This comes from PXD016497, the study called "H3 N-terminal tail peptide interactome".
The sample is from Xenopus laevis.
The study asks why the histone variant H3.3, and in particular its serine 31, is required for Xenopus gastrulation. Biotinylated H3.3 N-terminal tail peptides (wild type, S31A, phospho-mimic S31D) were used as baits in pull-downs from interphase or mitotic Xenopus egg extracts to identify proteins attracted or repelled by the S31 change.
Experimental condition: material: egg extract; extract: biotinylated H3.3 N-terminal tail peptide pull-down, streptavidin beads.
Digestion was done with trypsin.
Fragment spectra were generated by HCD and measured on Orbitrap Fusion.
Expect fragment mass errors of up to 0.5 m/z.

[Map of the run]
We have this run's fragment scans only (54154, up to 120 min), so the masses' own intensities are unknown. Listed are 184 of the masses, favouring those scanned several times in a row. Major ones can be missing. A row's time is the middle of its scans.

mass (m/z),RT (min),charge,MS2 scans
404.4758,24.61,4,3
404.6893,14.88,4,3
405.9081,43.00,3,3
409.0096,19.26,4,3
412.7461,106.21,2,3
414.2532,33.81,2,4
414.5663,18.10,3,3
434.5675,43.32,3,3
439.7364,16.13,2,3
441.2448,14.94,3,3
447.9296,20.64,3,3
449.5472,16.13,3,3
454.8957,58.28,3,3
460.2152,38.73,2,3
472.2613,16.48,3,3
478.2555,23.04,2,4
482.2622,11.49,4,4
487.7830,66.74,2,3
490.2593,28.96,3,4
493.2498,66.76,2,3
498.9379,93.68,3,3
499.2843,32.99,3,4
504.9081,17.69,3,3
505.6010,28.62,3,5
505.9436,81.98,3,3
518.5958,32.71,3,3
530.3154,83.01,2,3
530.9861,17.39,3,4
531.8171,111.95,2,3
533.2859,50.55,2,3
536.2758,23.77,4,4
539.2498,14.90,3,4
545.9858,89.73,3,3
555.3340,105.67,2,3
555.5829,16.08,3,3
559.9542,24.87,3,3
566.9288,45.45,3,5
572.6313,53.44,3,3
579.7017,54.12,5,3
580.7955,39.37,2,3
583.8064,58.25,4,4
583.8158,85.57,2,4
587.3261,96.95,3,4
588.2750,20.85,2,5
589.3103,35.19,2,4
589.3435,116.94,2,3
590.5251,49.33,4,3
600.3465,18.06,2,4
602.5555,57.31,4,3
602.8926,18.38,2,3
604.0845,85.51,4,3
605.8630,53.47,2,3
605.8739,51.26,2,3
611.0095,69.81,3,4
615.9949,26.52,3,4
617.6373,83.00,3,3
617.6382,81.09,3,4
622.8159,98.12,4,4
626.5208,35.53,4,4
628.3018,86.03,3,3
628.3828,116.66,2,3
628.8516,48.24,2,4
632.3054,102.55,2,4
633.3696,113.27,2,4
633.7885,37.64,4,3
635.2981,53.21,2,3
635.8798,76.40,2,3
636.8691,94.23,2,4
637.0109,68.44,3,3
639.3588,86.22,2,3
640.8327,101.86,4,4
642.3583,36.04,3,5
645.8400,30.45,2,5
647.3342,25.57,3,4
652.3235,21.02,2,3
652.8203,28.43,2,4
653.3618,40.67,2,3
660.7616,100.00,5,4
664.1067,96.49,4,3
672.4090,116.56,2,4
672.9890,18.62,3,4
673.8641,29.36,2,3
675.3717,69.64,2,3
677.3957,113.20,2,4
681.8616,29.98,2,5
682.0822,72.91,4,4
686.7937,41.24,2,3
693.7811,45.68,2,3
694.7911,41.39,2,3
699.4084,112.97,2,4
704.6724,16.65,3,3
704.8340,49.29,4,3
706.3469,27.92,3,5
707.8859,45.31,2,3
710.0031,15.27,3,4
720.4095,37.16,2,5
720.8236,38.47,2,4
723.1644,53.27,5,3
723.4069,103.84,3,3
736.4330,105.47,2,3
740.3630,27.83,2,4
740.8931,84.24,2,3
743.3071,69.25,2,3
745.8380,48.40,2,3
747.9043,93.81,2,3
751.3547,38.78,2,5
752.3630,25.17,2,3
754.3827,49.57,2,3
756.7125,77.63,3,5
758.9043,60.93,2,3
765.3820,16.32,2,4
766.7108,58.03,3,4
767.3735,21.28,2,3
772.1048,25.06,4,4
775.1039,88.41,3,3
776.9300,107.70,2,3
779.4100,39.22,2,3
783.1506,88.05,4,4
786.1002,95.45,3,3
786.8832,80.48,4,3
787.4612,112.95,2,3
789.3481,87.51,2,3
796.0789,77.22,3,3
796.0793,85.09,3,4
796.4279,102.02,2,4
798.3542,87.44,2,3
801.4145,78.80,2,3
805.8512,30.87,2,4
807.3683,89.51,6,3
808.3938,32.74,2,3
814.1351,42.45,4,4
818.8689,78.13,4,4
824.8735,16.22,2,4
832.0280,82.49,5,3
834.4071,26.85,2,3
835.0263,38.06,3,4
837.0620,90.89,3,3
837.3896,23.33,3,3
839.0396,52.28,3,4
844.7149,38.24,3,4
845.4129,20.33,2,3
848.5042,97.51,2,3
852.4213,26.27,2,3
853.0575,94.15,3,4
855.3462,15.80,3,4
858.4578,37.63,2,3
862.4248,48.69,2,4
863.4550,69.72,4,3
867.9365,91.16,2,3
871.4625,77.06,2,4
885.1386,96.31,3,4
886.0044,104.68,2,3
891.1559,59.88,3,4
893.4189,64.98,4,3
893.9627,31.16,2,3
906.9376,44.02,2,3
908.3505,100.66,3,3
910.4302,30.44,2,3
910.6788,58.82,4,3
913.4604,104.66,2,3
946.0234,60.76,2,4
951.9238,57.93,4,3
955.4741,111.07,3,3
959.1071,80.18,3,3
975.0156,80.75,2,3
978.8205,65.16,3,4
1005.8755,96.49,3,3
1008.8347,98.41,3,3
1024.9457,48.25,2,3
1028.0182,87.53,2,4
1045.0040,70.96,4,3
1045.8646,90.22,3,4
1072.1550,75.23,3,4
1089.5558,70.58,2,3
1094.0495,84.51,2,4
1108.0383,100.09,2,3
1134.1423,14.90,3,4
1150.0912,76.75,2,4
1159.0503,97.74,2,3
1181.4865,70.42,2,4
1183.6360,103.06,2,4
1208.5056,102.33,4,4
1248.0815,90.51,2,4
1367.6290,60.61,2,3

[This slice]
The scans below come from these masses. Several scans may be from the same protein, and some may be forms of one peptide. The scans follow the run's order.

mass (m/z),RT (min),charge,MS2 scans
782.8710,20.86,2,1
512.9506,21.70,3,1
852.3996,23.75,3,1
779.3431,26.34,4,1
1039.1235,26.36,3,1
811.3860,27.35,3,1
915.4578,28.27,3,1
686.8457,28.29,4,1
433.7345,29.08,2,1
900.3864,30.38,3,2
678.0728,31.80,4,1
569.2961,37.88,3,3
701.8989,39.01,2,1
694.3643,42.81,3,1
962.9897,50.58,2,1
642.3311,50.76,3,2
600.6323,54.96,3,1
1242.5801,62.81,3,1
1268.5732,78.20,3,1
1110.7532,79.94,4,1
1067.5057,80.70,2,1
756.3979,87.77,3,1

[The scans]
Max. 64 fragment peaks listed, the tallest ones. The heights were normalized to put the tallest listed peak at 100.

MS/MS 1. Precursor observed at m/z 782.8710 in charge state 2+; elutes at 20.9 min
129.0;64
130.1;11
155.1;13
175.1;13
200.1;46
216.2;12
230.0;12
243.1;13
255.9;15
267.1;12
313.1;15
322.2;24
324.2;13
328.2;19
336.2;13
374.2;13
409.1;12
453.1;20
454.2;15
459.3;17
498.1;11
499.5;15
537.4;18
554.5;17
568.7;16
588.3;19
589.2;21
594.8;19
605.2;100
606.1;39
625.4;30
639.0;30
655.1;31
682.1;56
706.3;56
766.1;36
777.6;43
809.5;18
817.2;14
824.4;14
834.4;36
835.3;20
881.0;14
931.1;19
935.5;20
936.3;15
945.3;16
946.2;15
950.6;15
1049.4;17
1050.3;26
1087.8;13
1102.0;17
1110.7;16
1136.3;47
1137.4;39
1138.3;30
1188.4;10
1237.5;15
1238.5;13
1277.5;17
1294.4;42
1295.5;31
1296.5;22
Possible peptides:
1. GAAAGTSNTQTPGEFR 99%
Fragment annotation:
ion	m/z
b2	129.0
y1	175.1
b3	200.1
a4	243.1
y2	322.2
b5	328.2
y10(2+)	568.7
y5-17	588.3
y5	605.2
y5 M+1	606.1
y6	706.3
y7	834.4
y7 M+1	835.3
y8	935.5
y8 M+1	936.3
y9	1049.4
y10	1136.3
y10 M+1	1137.4
y11	1237.5
y11 M+1	1238.5
y12	1294.4
y12 M+1	1295.5

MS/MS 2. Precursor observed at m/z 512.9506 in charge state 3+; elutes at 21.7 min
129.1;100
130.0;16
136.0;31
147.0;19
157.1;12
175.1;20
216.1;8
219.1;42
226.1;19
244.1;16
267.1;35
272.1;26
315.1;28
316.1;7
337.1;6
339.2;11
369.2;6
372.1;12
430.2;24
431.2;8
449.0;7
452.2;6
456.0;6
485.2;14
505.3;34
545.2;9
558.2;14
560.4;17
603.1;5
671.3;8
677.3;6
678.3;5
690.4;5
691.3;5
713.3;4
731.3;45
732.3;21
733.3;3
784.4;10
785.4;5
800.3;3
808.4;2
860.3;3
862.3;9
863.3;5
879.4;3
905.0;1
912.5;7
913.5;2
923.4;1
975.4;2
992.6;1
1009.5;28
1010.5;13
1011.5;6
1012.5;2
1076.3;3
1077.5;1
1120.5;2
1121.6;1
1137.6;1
Possible peptides:
1. GVNEQPQIIKPGEK 99%
Fragment annotation:
ion	m/z
a2 or y1-18	129.1
b3(2+)	136.0
y1	147.0
b2	157.1
y3-18	315.1
a4	372.1
y4	430.2
y4 M+1	431.2
y9(2+)	505.3
b10-18(2+)	545.2
y5	558.2
y10-18(2+)	560.4
y6	671.3
y12(2+)	691.3
y13-18(2+)	731.3
y7	784.4
y7 M+1	785.4
y8	912.5
y8 M+1	913.5
y9	1009.5
y9 M+1	1010.5
y10	1137.6

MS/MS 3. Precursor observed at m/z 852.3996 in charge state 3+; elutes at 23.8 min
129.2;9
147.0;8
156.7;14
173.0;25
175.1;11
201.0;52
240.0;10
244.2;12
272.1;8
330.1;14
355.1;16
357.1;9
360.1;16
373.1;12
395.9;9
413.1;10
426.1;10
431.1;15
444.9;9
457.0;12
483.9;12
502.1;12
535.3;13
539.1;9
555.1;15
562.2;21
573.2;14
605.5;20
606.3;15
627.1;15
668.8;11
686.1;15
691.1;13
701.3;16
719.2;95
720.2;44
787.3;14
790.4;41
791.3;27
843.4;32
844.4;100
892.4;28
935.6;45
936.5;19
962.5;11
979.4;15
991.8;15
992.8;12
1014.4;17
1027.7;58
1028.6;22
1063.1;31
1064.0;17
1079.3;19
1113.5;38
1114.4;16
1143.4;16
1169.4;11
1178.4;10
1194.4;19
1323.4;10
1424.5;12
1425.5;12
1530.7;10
Possible peptides:
1. AEETAALSTEKTEDTSTAPSTSAEK 99%
Fragment annotation:
ion	m/z
y1	147.0
a2	173.0
b2	201.0
b3	330.1
y7(2+)	360.1
y8(2+)	395.9
b4-18	413.1
b4	431.1
b5	502.1
y5	535.3
b6	573.2
b7	686.1
y7-18	701.3
y7	719.2
y7 M+1	720.2
y8	790.4
y8 M+1	791.3
y17(2+)	892.4
y18(2+)	935.6
y19(2+)	991.8
y20(2+)	1027.7
y21(2+)	1063.1
y11	1079.3
y22(2+)	1113.5
y23(2+)	1178.4
y12	1194.4
y13	1323.4
y14	1424.5
y14 M+1	1425.5

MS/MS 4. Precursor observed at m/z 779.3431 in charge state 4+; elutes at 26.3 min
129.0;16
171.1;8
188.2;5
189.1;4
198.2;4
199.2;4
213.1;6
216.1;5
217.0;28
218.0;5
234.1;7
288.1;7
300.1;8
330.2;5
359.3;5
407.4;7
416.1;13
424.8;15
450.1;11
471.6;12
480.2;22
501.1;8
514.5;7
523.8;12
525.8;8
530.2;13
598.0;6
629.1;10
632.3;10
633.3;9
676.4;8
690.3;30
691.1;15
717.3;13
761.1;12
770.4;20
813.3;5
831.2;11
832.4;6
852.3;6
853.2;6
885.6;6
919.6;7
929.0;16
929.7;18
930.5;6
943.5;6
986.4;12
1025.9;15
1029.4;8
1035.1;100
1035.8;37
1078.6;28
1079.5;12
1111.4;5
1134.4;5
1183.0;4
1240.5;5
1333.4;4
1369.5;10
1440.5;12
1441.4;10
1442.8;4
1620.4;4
Possible peptides:
1. TDAKETANQSPDSTEVAEEKMDSEASESK 99%
Fragment annotation:
ion	m/z
y1-18	129.0
y2-18	216.1
b2	217.0
y2	234.1
b3	288.1
b7(2+)	359.3
b4	416.1
y4	450.1
b9(2+)	480.2
b10(2+)	523.8
b6-17	629.1
y6-18	632.3
y19(3+)	690.3
b7	717.3
y14(2+)	770.4
b8-18	813.3
b8	831.2
b8 M+1	832.4
y8	852.3
y17(2+) or b18-18(2+)	929.0
y18(2+)	986.4
y19-18(2+)	1025.9
b10-17	1029.4
y19(2+)	1035.1
y20(2+)	1078.6
y10	1111.4
y12	1369.5
y13	1440.5
y13 M+1	1441.4

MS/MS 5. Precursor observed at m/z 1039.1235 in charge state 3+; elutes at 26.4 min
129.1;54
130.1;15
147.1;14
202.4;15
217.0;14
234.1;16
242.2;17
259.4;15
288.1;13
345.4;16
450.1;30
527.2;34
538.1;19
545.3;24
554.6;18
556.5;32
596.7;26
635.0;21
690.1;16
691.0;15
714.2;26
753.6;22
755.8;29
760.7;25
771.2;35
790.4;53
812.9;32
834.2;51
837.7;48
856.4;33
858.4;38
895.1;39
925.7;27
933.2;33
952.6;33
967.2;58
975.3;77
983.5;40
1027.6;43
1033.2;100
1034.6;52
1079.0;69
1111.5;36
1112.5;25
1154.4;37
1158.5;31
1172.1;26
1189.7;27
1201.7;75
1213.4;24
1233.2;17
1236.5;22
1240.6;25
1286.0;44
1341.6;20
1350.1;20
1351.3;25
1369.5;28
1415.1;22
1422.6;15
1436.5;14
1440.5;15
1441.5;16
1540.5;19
Possible peptides:
1. TDAKETANQSPDSTEVAEEKMDSEASESK as its M+1 isotope 98%
Fragment annotation:
ion	m/z
y1-18	129.1
y1	147.1
b2	217.0
y2	234.1
b3	288.1
y4	450.1
b5-18	527.2
b5	545.3
y10(2+)	556.5
b16(2+)	837.7
y27(3+)	967.2
y9	983.5
y10	1111.5
y10 M+1	1112.5
b22(2+)	1189.7
b23(2+)	1233.2
y11	1240.6
y24(2+)	1286.0
y25(2+)	1350.1
y12	1369.5
y13-18	1422.6
y13	1440.5
b27(2+)	1441.5

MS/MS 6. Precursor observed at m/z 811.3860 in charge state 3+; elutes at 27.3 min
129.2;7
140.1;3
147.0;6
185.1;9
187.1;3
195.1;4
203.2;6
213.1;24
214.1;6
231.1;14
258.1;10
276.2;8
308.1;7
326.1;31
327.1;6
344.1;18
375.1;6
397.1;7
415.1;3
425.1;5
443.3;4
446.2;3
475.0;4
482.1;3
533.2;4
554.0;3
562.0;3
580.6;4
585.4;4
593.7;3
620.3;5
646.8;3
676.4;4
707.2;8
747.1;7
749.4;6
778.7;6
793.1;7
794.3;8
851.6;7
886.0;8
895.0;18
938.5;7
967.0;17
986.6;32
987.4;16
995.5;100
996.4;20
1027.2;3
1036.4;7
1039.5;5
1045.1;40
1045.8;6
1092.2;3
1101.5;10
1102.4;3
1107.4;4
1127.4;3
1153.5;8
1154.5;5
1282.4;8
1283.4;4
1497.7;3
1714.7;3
Possible peptides:
1. ETLVGGSSGFSKENGSTSSSSAVEK 99%
Fragment annotation:
ion	m/z
y1	147.0
a2	203.2
b2-18	213.1
b2	231.1
y2-18	258.1
y2	276.2
b3-18	326.1
b3	344.1
y3	375.1
b4-18	425.1
b4	443.3
y4	446.2
y5	533.2
y6	620.3
y7	707.2
y15(2+)	749.4
y8	794.3
y17(2+)	851.6
y18-18(2+)	886.0
y18(2+)	895.0
y19(2+)	938.5
y20(2+)	967.0
y21-18(2+)	986.6
y21(2+)	995.5
y11	1039.5
y22(2+)	1045.1
y23(2+)	1101.5
y12	1153.5
y12 M+1	1154.5
y13	1282.4
y13 M+1	1283.4
y15	1497.7

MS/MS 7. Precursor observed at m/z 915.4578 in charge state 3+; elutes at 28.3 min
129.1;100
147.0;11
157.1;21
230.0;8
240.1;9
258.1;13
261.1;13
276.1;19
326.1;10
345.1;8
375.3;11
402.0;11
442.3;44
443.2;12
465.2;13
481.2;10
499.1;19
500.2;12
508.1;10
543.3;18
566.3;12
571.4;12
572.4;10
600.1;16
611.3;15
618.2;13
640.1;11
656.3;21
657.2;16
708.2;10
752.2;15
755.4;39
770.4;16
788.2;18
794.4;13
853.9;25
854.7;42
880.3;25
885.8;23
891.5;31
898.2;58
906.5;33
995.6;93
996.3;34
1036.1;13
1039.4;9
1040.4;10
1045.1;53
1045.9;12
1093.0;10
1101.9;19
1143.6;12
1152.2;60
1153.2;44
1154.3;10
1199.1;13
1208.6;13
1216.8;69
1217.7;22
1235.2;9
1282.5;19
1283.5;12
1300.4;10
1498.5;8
Relative to scan 6, the neutral mass is about 312.22 Da heavier. Recurring here: that scan's y2, y3, y8, y11, y13, y21(2+), y22(2+) and y23(2+). Shifted by that mass: that scan's b2 to 543.3 (b5 here), b3 to 656.3 (b6 here), b4 to 755.4 (b7 here).
Possible peptides:
1. ALKETLVGGSSGFSKENGSTSSSSAVEK 90%
Fragment annotation:
ion	m/z
y1-18	129.1
y1	147.0
a2 or b3(2+)	157.1
y2-18	258.1
y2	276.1
y3	375.3
b4	442.3
b4 M+1	443.2
b5	543.3
b6	656.3
b7	755.4
y8	794.4
b17(2+)	853.9
y21(2+)	995.6
y22-18(2+)	1036.1
y11	1039.4
y22(2+)	1045.1
y23(2+)	1101.9
y24(2+)	1152.2
y25(2+)	1216.8
b26(2+)	1235.2
y13	1282.5
y13 M+1	1283.5

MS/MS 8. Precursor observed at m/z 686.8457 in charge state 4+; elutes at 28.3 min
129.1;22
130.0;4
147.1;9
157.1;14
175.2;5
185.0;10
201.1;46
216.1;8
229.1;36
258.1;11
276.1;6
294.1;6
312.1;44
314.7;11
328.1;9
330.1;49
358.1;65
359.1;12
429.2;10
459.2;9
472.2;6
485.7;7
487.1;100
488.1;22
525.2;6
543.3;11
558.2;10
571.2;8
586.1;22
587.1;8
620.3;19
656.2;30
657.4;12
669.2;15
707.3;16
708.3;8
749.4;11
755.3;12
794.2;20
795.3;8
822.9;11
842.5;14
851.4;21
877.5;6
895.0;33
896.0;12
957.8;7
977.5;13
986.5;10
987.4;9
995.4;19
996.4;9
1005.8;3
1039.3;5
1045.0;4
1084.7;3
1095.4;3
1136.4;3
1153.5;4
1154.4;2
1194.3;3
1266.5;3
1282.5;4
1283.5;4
Same neutral mass as scan 7, in a different charge state and at about the same time. Shared peaks include scan 7's b7, y1, y2, y8, y11, y13, y21(2+) and y22(2+).
Possible peptides:
1. ALKETLVGGSSGFSKENGSTSSSSAVEK 99%
Fragment annotation:
ion	m/z
y1-18	129.1
y1	147.1
b3(2+) or a2	157.1
b2	185.0
y2	276.1
y3-17	358.1
y3-17 M+1	359.1
y4-17	429.2
b5-18	525.2
b5	543.3
y6	620.3
b6	656.2
b6 M+1	657.4
y7	707.3
y7 M+1	708.3
y15(2+)	749.4
b7	755.3
y8	794.2
y8 M+1	795.3
y16(2+)	822.9
y17-18(2+)	842.5
y17(2+) or b9-18	851.4
y18(2+)	895.0
y20-18(2+)	957.8
y21-18(2+)	986.5
y21(2+)	995.4
y11	1039.3
y22(2+)	1045.0
y12-17	1136.4
y12	1153.5
y12 M+1	1154.4
y13	1282.5
y13 M+1	1283.5

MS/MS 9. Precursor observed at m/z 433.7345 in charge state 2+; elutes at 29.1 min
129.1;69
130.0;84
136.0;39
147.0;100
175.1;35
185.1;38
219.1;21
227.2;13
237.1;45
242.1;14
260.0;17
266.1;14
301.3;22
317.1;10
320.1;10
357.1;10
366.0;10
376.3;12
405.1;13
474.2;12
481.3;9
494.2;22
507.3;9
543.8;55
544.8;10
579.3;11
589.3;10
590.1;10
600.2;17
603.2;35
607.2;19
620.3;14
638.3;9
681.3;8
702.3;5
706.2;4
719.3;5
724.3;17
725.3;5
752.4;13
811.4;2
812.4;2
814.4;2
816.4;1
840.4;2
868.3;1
Possible peptides: unidentified

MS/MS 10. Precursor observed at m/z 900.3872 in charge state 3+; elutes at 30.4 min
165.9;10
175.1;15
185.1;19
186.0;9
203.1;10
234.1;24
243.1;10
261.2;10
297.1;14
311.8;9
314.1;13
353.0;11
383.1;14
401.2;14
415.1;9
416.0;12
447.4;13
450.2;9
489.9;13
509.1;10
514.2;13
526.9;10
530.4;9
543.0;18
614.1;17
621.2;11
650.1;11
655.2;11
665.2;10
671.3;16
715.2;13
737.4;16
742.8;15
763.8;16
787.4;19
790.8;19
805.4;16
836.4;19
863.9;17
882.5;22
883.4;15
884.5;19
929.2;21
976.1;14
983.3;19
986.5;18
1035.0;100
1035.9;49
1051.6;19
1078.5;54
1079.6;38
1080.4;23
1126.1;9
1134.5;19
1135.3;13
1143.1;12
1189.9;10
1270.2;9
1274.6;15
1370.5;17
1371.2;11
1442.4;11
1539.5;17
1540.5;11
Compared with scan 4, this peptide measures about 415.20 Da lighter. The peaks in common include scan 4's y2, y4, y18(2+), y19(2+) and y20(2+). Shifted by that mass: scan 4's b8 to 416.0 (b4 here).
Possible peptides:
1. ETANQSPDSTEVAEEKMDSEASESK 99%
Fragment annotation:
ion	m/z
a2	203.1
y2	234.1
y5(2+)	261.2
b4	416.0
y4	450.2
b12-18(2+) or y11(2+)	621.2
y6	650.1
y7	737.4
y17(2+)	929.2
y9	983.3
y18(2+)	986.5
y19(2+)	1035.0
y20(2+)	1078.5
y14	1539.5
y14 M+1	1540.5

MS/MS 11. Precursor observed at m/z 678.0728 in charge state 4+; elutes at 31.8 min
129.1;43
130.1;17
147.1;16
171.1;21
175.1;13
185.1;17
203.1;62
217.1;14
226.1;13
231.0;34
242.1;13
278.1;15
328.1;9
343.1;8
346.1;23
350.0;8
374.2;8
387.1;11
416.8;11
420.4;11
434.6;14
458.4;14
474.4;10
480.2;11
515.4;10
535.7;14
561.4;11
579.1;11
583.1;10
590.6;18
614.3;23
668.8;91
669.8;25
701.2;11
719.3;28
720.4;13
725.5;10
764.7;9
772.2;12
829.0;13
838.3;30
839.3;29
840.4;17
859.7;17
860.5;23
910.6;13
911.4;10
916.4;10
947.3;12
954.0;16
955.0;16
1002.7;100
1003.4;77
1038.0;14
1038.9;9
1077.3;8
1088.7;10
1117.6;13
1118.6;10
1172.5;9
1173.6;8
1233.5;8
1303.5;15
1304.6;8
Possible peptides:
1. TEDTSTAPSTSAEKADGIDIDTEAKR 99%
Fragment annotation:
ion	m/z
y1	175.1
a2	203.1
b2	231.0
b3-18	328.1
b3	346.1
y3	374.2
y7(2+)	416.8
y8(2+)	474.4
y19(3+)	668.8
y6-18	701.2
y6	719.3
y6 M+1	720.4
y17(2+)	910.6
y8	947.3
y18(2+)	954.0
y19(2+)	1002.7
y20(2+)	1038.0
y21(2+)	1088.7
y10	1117.6
y10 M+1	1118.6
y12	1303.5

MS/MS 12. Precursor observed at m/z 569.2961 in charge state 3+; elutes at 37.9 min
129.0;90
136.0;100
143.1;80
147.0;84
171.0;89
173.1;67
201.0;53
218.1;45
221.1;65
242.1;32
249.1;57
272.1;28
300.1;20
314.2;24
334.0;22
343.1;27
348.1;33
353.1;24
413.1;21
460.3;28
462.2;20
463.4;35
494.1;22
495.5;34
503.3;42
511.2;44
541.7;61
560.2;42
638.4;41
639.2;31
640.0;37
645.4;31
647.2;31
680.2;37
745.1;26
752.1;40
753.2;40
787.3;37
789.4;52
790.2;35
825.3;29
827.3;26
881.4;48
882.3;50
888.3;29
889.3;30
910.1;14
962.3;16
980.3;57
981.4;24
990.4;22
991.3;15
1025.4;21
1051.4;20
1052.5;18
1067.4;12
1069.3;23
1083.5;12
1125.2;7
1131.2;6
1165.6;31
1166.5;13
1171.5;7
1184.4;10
Possible peptides:
1. VAELQNAVEEYNKAK 99%
Fragment annotation:
ion	m/z
y1-18	129.0
imm. Y	136.0
a2	143.1
y1	147.0
b2	171.0
y2	218.1
a3	272.1
b3	300.1
b4	413.1
y4	460.3
y11(2+)	647.2
b13(2+)	745.1
b8	825.3
y7	881.4
y8	980.3
y8 M+1	981.4
y9	1051.4
b10	1083.5
y10	1165.6
y10 M+1	1166.5

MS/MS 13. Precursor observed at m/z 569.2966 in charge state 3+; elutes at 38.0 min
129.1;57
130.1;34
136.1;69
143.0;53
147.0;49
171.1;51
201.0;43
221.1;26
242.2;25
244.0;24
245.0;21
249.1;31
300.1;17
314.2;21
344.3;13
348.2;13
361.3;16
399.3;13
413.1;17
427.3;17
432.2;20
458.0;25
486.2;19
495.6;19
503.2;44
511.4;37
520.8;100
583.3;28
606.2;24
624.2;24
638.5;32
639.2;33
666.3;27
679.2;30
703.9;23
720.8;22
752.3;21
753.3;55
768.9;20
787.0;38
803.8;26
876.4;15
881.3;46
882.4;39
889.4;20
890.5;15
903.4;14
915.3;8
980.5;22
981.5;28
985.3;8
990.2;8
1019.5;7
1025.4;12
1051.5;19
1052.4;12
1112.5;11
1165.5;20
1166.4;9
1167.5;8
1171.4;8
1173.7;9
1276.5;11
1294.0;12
Same precursor as scan 12 and at about the same time. The peaks in common include scan 12's b2, b3, y1, y7, y8, y9 and y10.
Possible peptides:
1. VAELQNAVEEYNKAK 99%
Fragment annotation:
ion	m/z
y1-18	129.1
imm. Y	136.1
a2	143.0
y1	147.0
b2	171.1
b3	300.1
b4 or b8(2+)	413.1
y7-18(2+) or y11(3+)	432.2
y10(2+)	583.3
y5-17	606.2
b11(2+)	624.2
y12(2+)	703.9
y6	752.3
y14(2+)	803.8
y7	881.3
y8	980.5
y9	1051.5
y9 M+1	1052.4
y10	1165.5
y10 M+1	1166.4
y11-17	1276.5

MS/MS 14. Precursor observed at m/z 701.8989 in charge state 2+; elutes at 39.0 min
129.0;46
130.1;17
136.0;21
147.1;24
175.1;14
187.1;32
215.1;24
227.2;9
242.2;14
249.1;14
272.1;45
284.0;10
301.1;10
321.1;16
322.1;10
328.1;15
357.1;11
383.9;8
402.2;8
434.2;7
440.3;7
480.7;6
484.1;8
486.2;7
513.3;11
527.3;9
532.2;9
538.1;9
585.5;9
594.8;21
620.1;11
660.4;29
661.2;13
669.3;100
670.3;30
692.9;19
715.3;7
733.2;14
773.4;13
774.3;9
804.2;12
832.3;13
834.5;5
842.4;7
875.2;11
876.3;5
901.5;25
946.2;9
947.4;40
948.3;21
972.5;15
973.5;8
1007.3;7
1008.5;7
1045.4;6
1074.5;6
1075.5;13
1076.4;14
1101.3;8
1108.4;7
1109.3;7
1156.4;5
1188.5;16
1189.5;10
Possible peptides:
1. TILKDTTVEGLGR 99%
Fragment annotation:
ion	m/z
y1	175.1
a2	187.1
b2	215.1
b3	328.1
y4	402.2
y10(2+)	538.1
y11(2+)	594.8
precursor-18(2+)	692.9
b7	773.4
b7 M+1	774.3
y8	832.3
y9	947.4
y9 M+1	948.3
y10	1075.5
y11	1188.5
y11 M+1	1189.5

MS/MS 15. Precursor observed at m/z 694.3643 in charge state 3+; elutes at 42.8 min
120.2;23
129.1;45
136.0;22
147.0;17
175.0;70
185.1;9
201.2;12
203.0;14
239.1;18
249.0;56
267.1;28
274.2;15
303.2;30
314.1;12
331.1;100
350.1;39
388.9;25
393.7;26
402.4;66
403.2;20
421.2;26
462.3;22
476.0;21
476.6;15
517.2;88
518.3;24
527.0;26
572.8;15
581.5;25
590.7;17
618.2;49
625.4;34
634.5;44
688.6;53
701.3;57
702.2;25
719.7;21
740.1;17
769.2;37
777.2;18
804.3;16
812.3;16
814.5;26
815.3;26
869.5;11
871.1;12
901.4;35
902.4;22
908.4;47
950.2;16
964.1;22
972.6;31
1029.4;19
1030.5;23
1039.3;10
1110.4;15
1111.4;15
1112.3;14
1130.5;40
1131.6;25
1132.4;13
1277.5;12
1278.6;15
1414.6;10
Possible peptides:
1. HEEAISHFTQSIGVIEKR 99%
Fragment annotation:
ion	m/z
y1	175.0
a2	239.1
b2-18	249.0
b2	267.1
y2	303.2
b8(2+)	476.6
b9(2+)	527.0
b10(2+)	590.7
b11-18(2+)	625.4
b11(2+)	634.5
precursor-18(3+)	688.6
y6	701.3
y6 M+1	702.2
b13(2+)	719.7
b14(2+)	769.2
b7	804.3
y7	814.5
y8	901.4
y8 M+1	902.4
y16(2+)	908.4
y17(2+)	972.6
y9	1029.4
y10	1130.5
y10 M+1	1131.6
y11	1277.5
y12	1414.6

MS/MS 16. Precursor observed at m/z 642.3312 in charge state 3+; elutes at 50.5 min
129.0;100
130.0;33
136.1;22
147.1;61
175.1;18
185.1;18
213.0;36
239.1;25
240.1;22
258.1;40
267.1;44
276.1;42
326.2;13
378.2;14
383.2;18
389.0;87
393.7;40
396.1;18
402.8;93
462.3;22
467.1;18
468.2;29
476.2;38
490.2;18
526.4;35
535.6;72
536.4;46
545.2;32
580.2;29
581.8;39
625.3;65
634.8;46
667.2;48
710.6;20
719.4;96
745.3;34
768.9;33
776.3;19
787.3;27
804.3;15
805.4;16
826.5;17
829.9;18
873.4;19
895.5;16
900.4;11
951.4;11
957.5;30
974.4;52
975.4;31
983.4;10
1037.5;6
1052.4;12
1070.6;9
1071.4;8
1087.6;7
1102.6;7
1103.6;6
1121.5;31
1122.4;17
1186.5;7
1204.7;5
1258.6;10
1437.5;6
Against scan 15, this peptide measures about 156.10 Da lighter. Recurring here: scan 15's b2, b7, b8(2+), b11(2+), b13(2+) and b14(2+). Moved by the same mass: scan 15's y2 to 147.1 (y1 here), y6 to 545.2 (y5 here), y8 to 745.3 (y7 here), y9 to 873.4 (y8 here), y10 to 974.4 (y9 here).
Possible peptides:
1. HEEAISHFTQSIGVIEK 99%
Fragment annotation:
ion	m/z
y1-18	129.0
y1	147.1
a2	239.1
b2	267.1
y2	276.1
y3	389.0
b3	396.1
b7(2+)	402.8
b4	467.1
b8(2+)	476.2
y5	545.2
b5	580.2
b10-18(2+)	581.8
b11-18(2+)	625.3
b11(2+)	634.8
b6	667.2
b13(2+)	719.4
y7	745.3
b14(2+)	768.9
a7	776.3
b7	804.3
y15(2+)	829.9
y8	873.4
b8	951.4
y9	974.4
y9 M+1	975.4
b9	1052.4
y10	1121.5
y10 M+1	1122.4
y11	1258.6
b13	1437.5

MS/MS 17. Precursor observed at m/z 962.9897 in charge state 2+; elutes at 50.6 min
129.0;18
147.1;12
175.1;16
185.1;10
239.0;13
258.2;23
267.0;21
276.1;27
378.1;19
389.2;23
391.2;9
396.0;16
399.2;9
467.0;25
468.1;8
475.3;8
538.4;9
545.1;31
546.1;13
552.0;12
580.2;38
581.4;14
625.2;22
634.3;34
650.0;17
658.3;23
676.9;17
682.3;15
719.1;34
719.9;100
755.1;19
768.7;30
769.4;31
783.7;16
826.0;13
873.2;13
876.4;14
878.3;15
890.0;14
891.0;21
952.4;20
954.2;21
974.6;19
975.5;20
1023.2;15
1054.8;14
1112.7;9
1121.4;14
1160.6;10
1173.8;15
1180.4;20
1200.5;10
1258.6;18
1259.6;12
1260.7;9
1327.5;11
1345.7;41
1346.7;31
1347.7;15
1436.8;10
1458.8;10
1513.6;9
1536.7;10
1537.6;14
Same neutral mass as scan 16, in a different charge state and at about the same time. The peaks in common include that scan's b14(2+), y1, y2, y3, y5, y9, y10 and y11.
Possible peptides:
1. HEEAISHFTQSIGVIEK 99%
Fragment annotation:
ion	m/z
y1-18	129.0
y1	147.1
a2	239.0
b2	267.0
y2	276.1
b3-18	378.1
y3	389.2
b3	396.0
b4	467.0
b4 M+1	468.1
y5	545.1
y5 M+1	546.1
b5	580.2
b11(2+)	634.3
y6	658.3
b13(2+)	719.1
b14(2+)	768.7
b16(2+)	890.0
y9	974.6
y10	1121.4
b10	1180.4
y11	1258.6
y11 M+1	1259.6
y12	1345.7
y12 M+1	1346.7
y13	1458.8
b14	1536.7

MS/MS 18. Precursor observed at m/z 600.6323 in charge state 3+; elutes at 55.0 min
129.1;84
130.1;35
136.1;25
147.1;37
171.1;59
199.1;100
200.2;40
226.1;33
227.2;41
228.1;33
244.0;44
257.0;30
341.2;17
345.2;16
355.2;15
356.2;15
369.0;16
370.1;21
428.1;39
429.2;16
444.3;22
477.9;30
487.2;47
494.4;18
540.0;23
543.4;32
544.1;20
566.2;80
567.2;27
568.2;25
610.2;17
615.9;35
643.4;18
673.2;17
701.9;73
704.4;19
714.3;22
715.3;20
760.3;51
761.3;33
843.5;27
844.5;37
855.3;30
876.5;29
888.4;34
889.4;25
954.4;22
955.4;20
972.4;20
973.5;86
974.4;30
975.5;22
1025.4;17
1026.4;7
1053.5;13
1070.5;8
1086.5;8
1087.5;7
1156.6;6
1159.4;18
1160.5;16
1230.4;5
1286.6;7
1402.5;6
Possible peptides:
1. LGAGVGDAGDVQGHPFFR 99%
Fragment annotation:
ion	m/z
b2	171.1
a5	370.1
y8(2+)	494.4
y16(3+)	544.1
y4	566.2
y4 M+1	567.2
y11(2+)	615.9
y12(2+)	673.2
y13(2+)	701.9
y6	760.3
y7	888.4
y7 M+1	889.4
y10	1159.4
y10 M+1	1160.5
y11	1230.4
y13	1402.5

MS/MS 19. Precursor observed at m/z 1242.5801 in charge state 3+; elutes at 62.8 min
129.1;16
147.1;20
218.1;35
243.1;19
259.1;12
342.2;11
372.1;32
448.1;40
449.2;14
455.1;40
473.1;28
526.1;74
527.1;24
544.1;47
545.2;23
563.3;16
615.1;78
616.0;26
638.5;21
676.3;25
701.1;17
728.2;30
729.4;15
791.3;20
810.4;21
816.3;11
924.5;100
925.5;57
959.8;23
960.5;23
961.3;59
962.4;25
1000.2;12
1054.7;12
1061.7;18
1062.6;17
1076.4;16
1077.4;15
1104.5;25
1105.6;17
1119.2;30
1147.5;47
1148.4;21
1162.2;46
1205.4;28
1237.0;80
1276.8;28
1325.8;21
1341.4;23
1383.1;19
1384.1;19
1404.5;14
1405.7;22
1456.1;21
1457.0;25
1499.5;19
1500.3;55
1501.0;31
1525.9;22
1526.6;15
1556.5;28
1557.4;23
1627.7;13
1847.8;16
Possible peptides:
1. [Acetyl]-AEETAALSTEKTEDTSTAPSTSAEKADGIDIDTEAK 99%
Fragment annotation:
ion	m/z
y1	147.1
y2	218.1
b2	243.1
b3	372.1
y4	448.1
y4 M+1	449.2
b4-18	455.1
b4	473.1
b5-18	526.1
b5-18 M+1	527.1
b5	544.1
y5	563.3
b6	615.1
b6 M+1	616.0
y12(2+)	638.5
y6	676.3
b7	728.2
b7 M+1	729.4
y7	791.3
b15(2+)	810.4
y18(2+)	924.5
y19(2+)	959.8
y9	961.3
y9 M+1	962.4
y29(3+)	1000.2
y31(3+)	1061.7
y10	1076.4
y22(2+)	1104.5
y33(3+)	1119.2
y11	1147.5
y11 M+1	1148.4
y23(2+)	1162.2
y25(2+)	1276.8
b26(2+)	1325.8
y26(2+)	1341.4
b27(2+)	1383.1
y13	1404.5
y27(2+)	1405.7
y28(2+)	1456.1
y29(2+)	1499.5
b30(2+)	1525.9
y30(2+)	1556.5
y32(2+)	1627.7
y18	1847.8

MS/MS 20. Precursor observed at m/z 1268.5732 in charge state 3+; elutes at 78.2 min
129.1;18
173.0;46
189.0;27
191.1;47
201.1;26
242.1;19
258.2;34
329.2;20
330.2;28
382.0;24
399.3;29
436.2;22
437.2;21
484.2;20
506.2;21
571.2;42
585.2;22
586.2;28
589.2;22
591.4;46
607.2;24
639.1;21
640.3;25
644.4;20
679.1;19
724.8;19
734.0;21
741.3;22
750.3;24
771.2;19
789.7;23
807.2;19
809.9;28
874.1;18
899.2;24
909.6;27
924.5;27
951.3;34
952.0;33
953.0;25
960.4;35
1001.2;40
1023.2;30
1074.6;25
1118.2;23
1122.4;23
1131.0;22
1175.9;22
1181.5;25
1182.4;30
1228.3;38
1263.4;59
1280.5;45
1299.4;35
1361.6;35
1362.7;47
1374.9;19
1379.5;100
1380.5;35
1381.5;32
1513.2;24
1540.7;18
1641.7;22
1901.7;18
Possible peptides:
1. QEPVANGAGNGDAVVPTNEEAEKAEEASMETATVESTA 60%
Fragment annotation:
ion	m/z
y2-18	173.0
y2	191.1
b2	258.2
b4-18	436.2
y5	506.2
y6-18	589.2
b13(2+)	591.4
y6	607.2
b6	639.1
b8-17	750.3
b9-17	807.2
b23-17(2+) or b23-18(2+)	1131.0
b13	1181.5
b14	1280.5
b15-18	1361.6
b15-17	1362.7
b15	1379.5
b15 M+1	1380.5
b30(2+)	1513.2

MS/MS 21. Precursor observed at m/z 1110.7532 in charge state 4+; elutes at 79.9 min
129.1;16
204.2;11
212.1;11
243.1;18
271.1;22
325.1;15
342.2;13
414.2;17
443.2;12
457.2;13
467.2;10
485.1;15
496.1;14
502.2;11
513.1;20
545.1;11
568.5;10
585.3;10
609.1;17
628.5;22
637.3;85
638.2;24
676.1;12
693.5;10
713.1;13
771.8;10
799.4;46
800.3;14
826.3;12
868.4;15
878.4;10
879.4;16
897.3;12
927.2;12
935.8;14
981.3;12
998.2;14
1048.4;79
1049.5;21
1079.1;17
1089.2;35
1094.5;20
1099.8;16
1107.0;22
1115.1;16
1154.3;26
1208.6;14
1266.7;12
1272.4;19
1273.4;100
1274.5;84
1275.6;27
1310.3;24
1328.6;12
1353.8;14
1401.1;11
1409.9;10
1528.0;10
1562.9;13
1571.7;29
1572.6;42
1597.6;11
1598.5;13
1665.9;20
Possible peptides:
1. LENGVLGNALEGMPEDDEEEAEKEEDPNIPSADNLDEKER 90%
Fragment annotation:
ion	m/z
b2	243.1
b4 or y3-18	414.2
b5-17	496.1
b5	513.1
y9(2+)	545.1
y11(2+)	637.3
y5	676.1
y14(2+)	799.4
b9	868.4
b10	981.3
y27(3+)	1048.4
y9	1089.2
b21(2+)	1107.0
y34(3+)	1272.4
y11	1273.4
y11 M+1	1274.5
y24(2+)	1401.1
b28(2+)	1528.0
y27(2+)	1571.7
y14	1597.6
y29(2+)	1665.9

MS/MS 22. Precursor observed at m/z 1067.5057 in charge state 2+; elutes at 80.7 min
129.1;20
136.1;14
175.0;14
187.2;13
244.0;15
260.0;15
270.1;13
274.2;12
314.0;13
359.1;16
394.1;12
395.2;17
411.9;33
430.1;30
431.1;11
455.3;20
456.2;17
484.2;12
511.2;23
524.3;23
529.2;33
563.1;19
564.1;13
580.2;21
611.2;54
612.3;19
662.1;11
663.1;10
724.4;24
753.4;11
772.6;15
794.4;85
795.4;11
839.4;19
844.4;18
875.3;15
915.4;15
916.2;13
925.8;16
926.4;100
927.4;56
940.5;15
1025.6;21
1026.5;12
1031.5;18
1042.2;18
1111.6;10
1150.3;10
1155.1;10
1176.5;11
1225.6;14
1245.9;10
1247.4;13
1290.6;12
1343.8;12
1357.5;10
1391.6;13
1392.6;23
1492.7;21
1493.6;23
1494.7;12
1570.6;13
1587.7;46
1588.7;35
Possible peptides:
1. SGDSTVPVTNC[Trioxidation]VSDISHLVR 90%
Fragment annotation:
ion	m/z
y1	175.0
b3	260.0
y2	274.2
b5-18	430.1
b5-18 M+1	431.1
y4	524.3
b6-18	529.2
y5	611.2
y5 M+1	612.3
y6	724.4
y14(2+)	794.4
y7	839.4
b9	844.4
y8	926.4
y8 M+1	927.4
b10-18	940.5
y9	1025.6
y9 M+1	1026.5
y10	1176.5
y11	1290.6
y12	1391.6
y14	1587.7
y14 M+1	1588.7

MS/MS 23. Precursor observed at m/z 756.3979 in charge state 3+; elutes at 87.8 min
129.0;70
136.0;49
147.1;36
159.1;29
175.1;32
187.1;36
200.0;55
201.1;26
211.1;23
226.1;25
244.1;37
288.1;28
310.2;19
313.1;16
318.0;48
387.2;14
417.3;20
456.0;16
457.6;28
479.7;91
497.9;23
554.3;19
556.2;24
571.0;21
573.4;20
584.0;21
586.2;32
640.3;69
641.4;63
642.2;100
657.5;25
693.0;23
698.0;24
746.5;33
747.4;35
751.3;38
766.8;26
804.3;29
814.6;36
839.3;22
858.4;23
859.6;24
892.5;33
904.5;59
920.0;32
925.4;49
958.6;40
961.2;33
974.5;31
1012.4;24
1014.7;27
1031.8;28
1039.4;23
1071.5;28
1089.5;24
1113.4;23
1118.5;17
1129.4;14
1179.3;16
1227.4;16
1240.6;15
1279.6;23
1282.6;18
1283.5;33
Possible peptides:
1. M[Oxidation]GLVDQLVDPLGPGLKSPEER as its M+1 isotope 99%
Fragment annotation:
ion	m/z
y1	175.1
b2-18	187.1
b3	318.0
b4	417.3
y12(2+)	640.3
b6-18	642.2
y13(2+)	698.0
y14(2+)	747.4
y15(2+)	804.3
y7	858.4
y17(2+)	925.4
y9	1012.4
y19(2+)	1031.8
y12	1279.6

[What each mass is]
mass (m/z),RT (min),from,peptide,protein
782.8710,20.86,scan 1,GAAAGTSNTQTPGEFR,rps6kb1.L
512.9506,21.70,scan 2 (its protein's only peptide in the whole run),GVNEQPQIIKPGEK,gnl1.S (rests on one peptide)
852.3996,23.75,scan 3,AEETAALSTEKTEDTSTAPSTSAEK,Histone-binding protein N1/N2 (P06180)
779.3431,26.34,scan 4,TDAKETANQSPDSTEVAEEKMDSEASESK,Histone-binding protein N1/N2 (P06180)
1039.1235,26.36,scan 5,TDAKETANQSPDSTEVAEEKMDSEASESK as its M+1 isotope,Histone-binding protein N1/N2 (P06180)
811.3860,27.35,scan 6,ETLVGGSSGFSKENGSTSSSSAVEK,Histone-binding protein N1/N2 (P06180)
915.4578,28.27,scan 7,ALKETLVGGSSGFSKENGSTSSSSAVEK,Histone-binding protein N1/N2 (P06180)
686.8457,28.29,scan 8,ALKETLVGGSSGFSKENGSTSSSSAVEK,Histone-binding protein N1/N2 (P06180)
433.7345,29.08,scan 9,unknown,-
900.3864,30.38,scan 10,ETANQSPDSTEVAEEKMDSEASESK,Histone-binding protein N1/N2 (P06180)
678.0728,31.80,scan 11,TEDTSTAPSTSAEKADGIDIDTEAKR,Histone-binding protein N1/N2 (P06180)
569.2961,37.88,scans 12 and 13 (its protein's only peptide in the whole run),VAELQNAVEEYNKAK,vps16.S (rests on one peptide)
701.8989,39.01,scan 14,TILKDTTVEGLGR,"Trifunctional enzyme subunit alpha, mitochondrial (A0A974CZF0)"
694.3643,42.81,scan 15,HEEAISHFTQSIGVIEKR,Histone-binding protein N1/N2 (P06180)
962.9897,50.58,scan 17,HEEAISHFTQSIGVIEK,Histone-binding protein N1/N2 (P06180)
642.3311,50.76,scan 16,HEEAISHFTQSIGVIEK,Histone-binding protein N1/N2 (P06180)
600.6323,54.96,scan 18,LGAGVGDAGDVQGHPFFR,rps6kb1.L
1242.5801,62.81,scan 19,[Acetyl]-AEETAALSTEKTEDTSTAPSTSAEKADGIDIDTEAK,Histone-binding protein N1/N2 (P06180)
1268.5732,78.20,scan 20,QEPVANGAGNGDAVVPTNEEAEKAEEASMETATVESTA (uncertain),"Histone-binding protein N1/N2 (P06180), if the peptide is right"
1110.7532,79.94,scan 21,LENGVLGNALEGMPEDDEEEAEKEEDPNIPSADNLDEKER,Histone-binding protein N1/N2 (P06180)
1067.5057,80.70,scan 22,SGDSTVPVTNC[Trioxidation]VSDISHLVR,Histone-binding protein N1/N2 (P06180)
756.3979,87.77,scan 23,M[Oxidation]GLVDQLVDPLGPGLKSPEER as its M+1 isotope,"Trifunctional enzyme subunit alpha, mitochondrial (A0A974CZF0)"

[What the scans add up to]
- Scans 1 and 18: 2 peptides of Ribosomal protein S6 kinase (rps6kb1.L, A0A1L8HFU6). These scans cover residues 332-349 and 456-471 of its 521 residues.
- Scans 3, 4, 5, 6, 7, 8, 10, 11, 15, 16, 17, 19, 21 and 22: 11 peptides of Histone-binding protein N1/N2 (P06180). These scans cover residues 2-38, 94-133, 246-274, 415-432 and 485-532 of its 590 residues. Scan 20 may belong here too.
- Scans 14 and 23: 2 peptides of Trifunctional enzyme subunit alpha, mitochondrial (XELAEV_18028315mg, A0A974CZF0). These scans cover residues 212-232 and 384-396 of its 787 residues.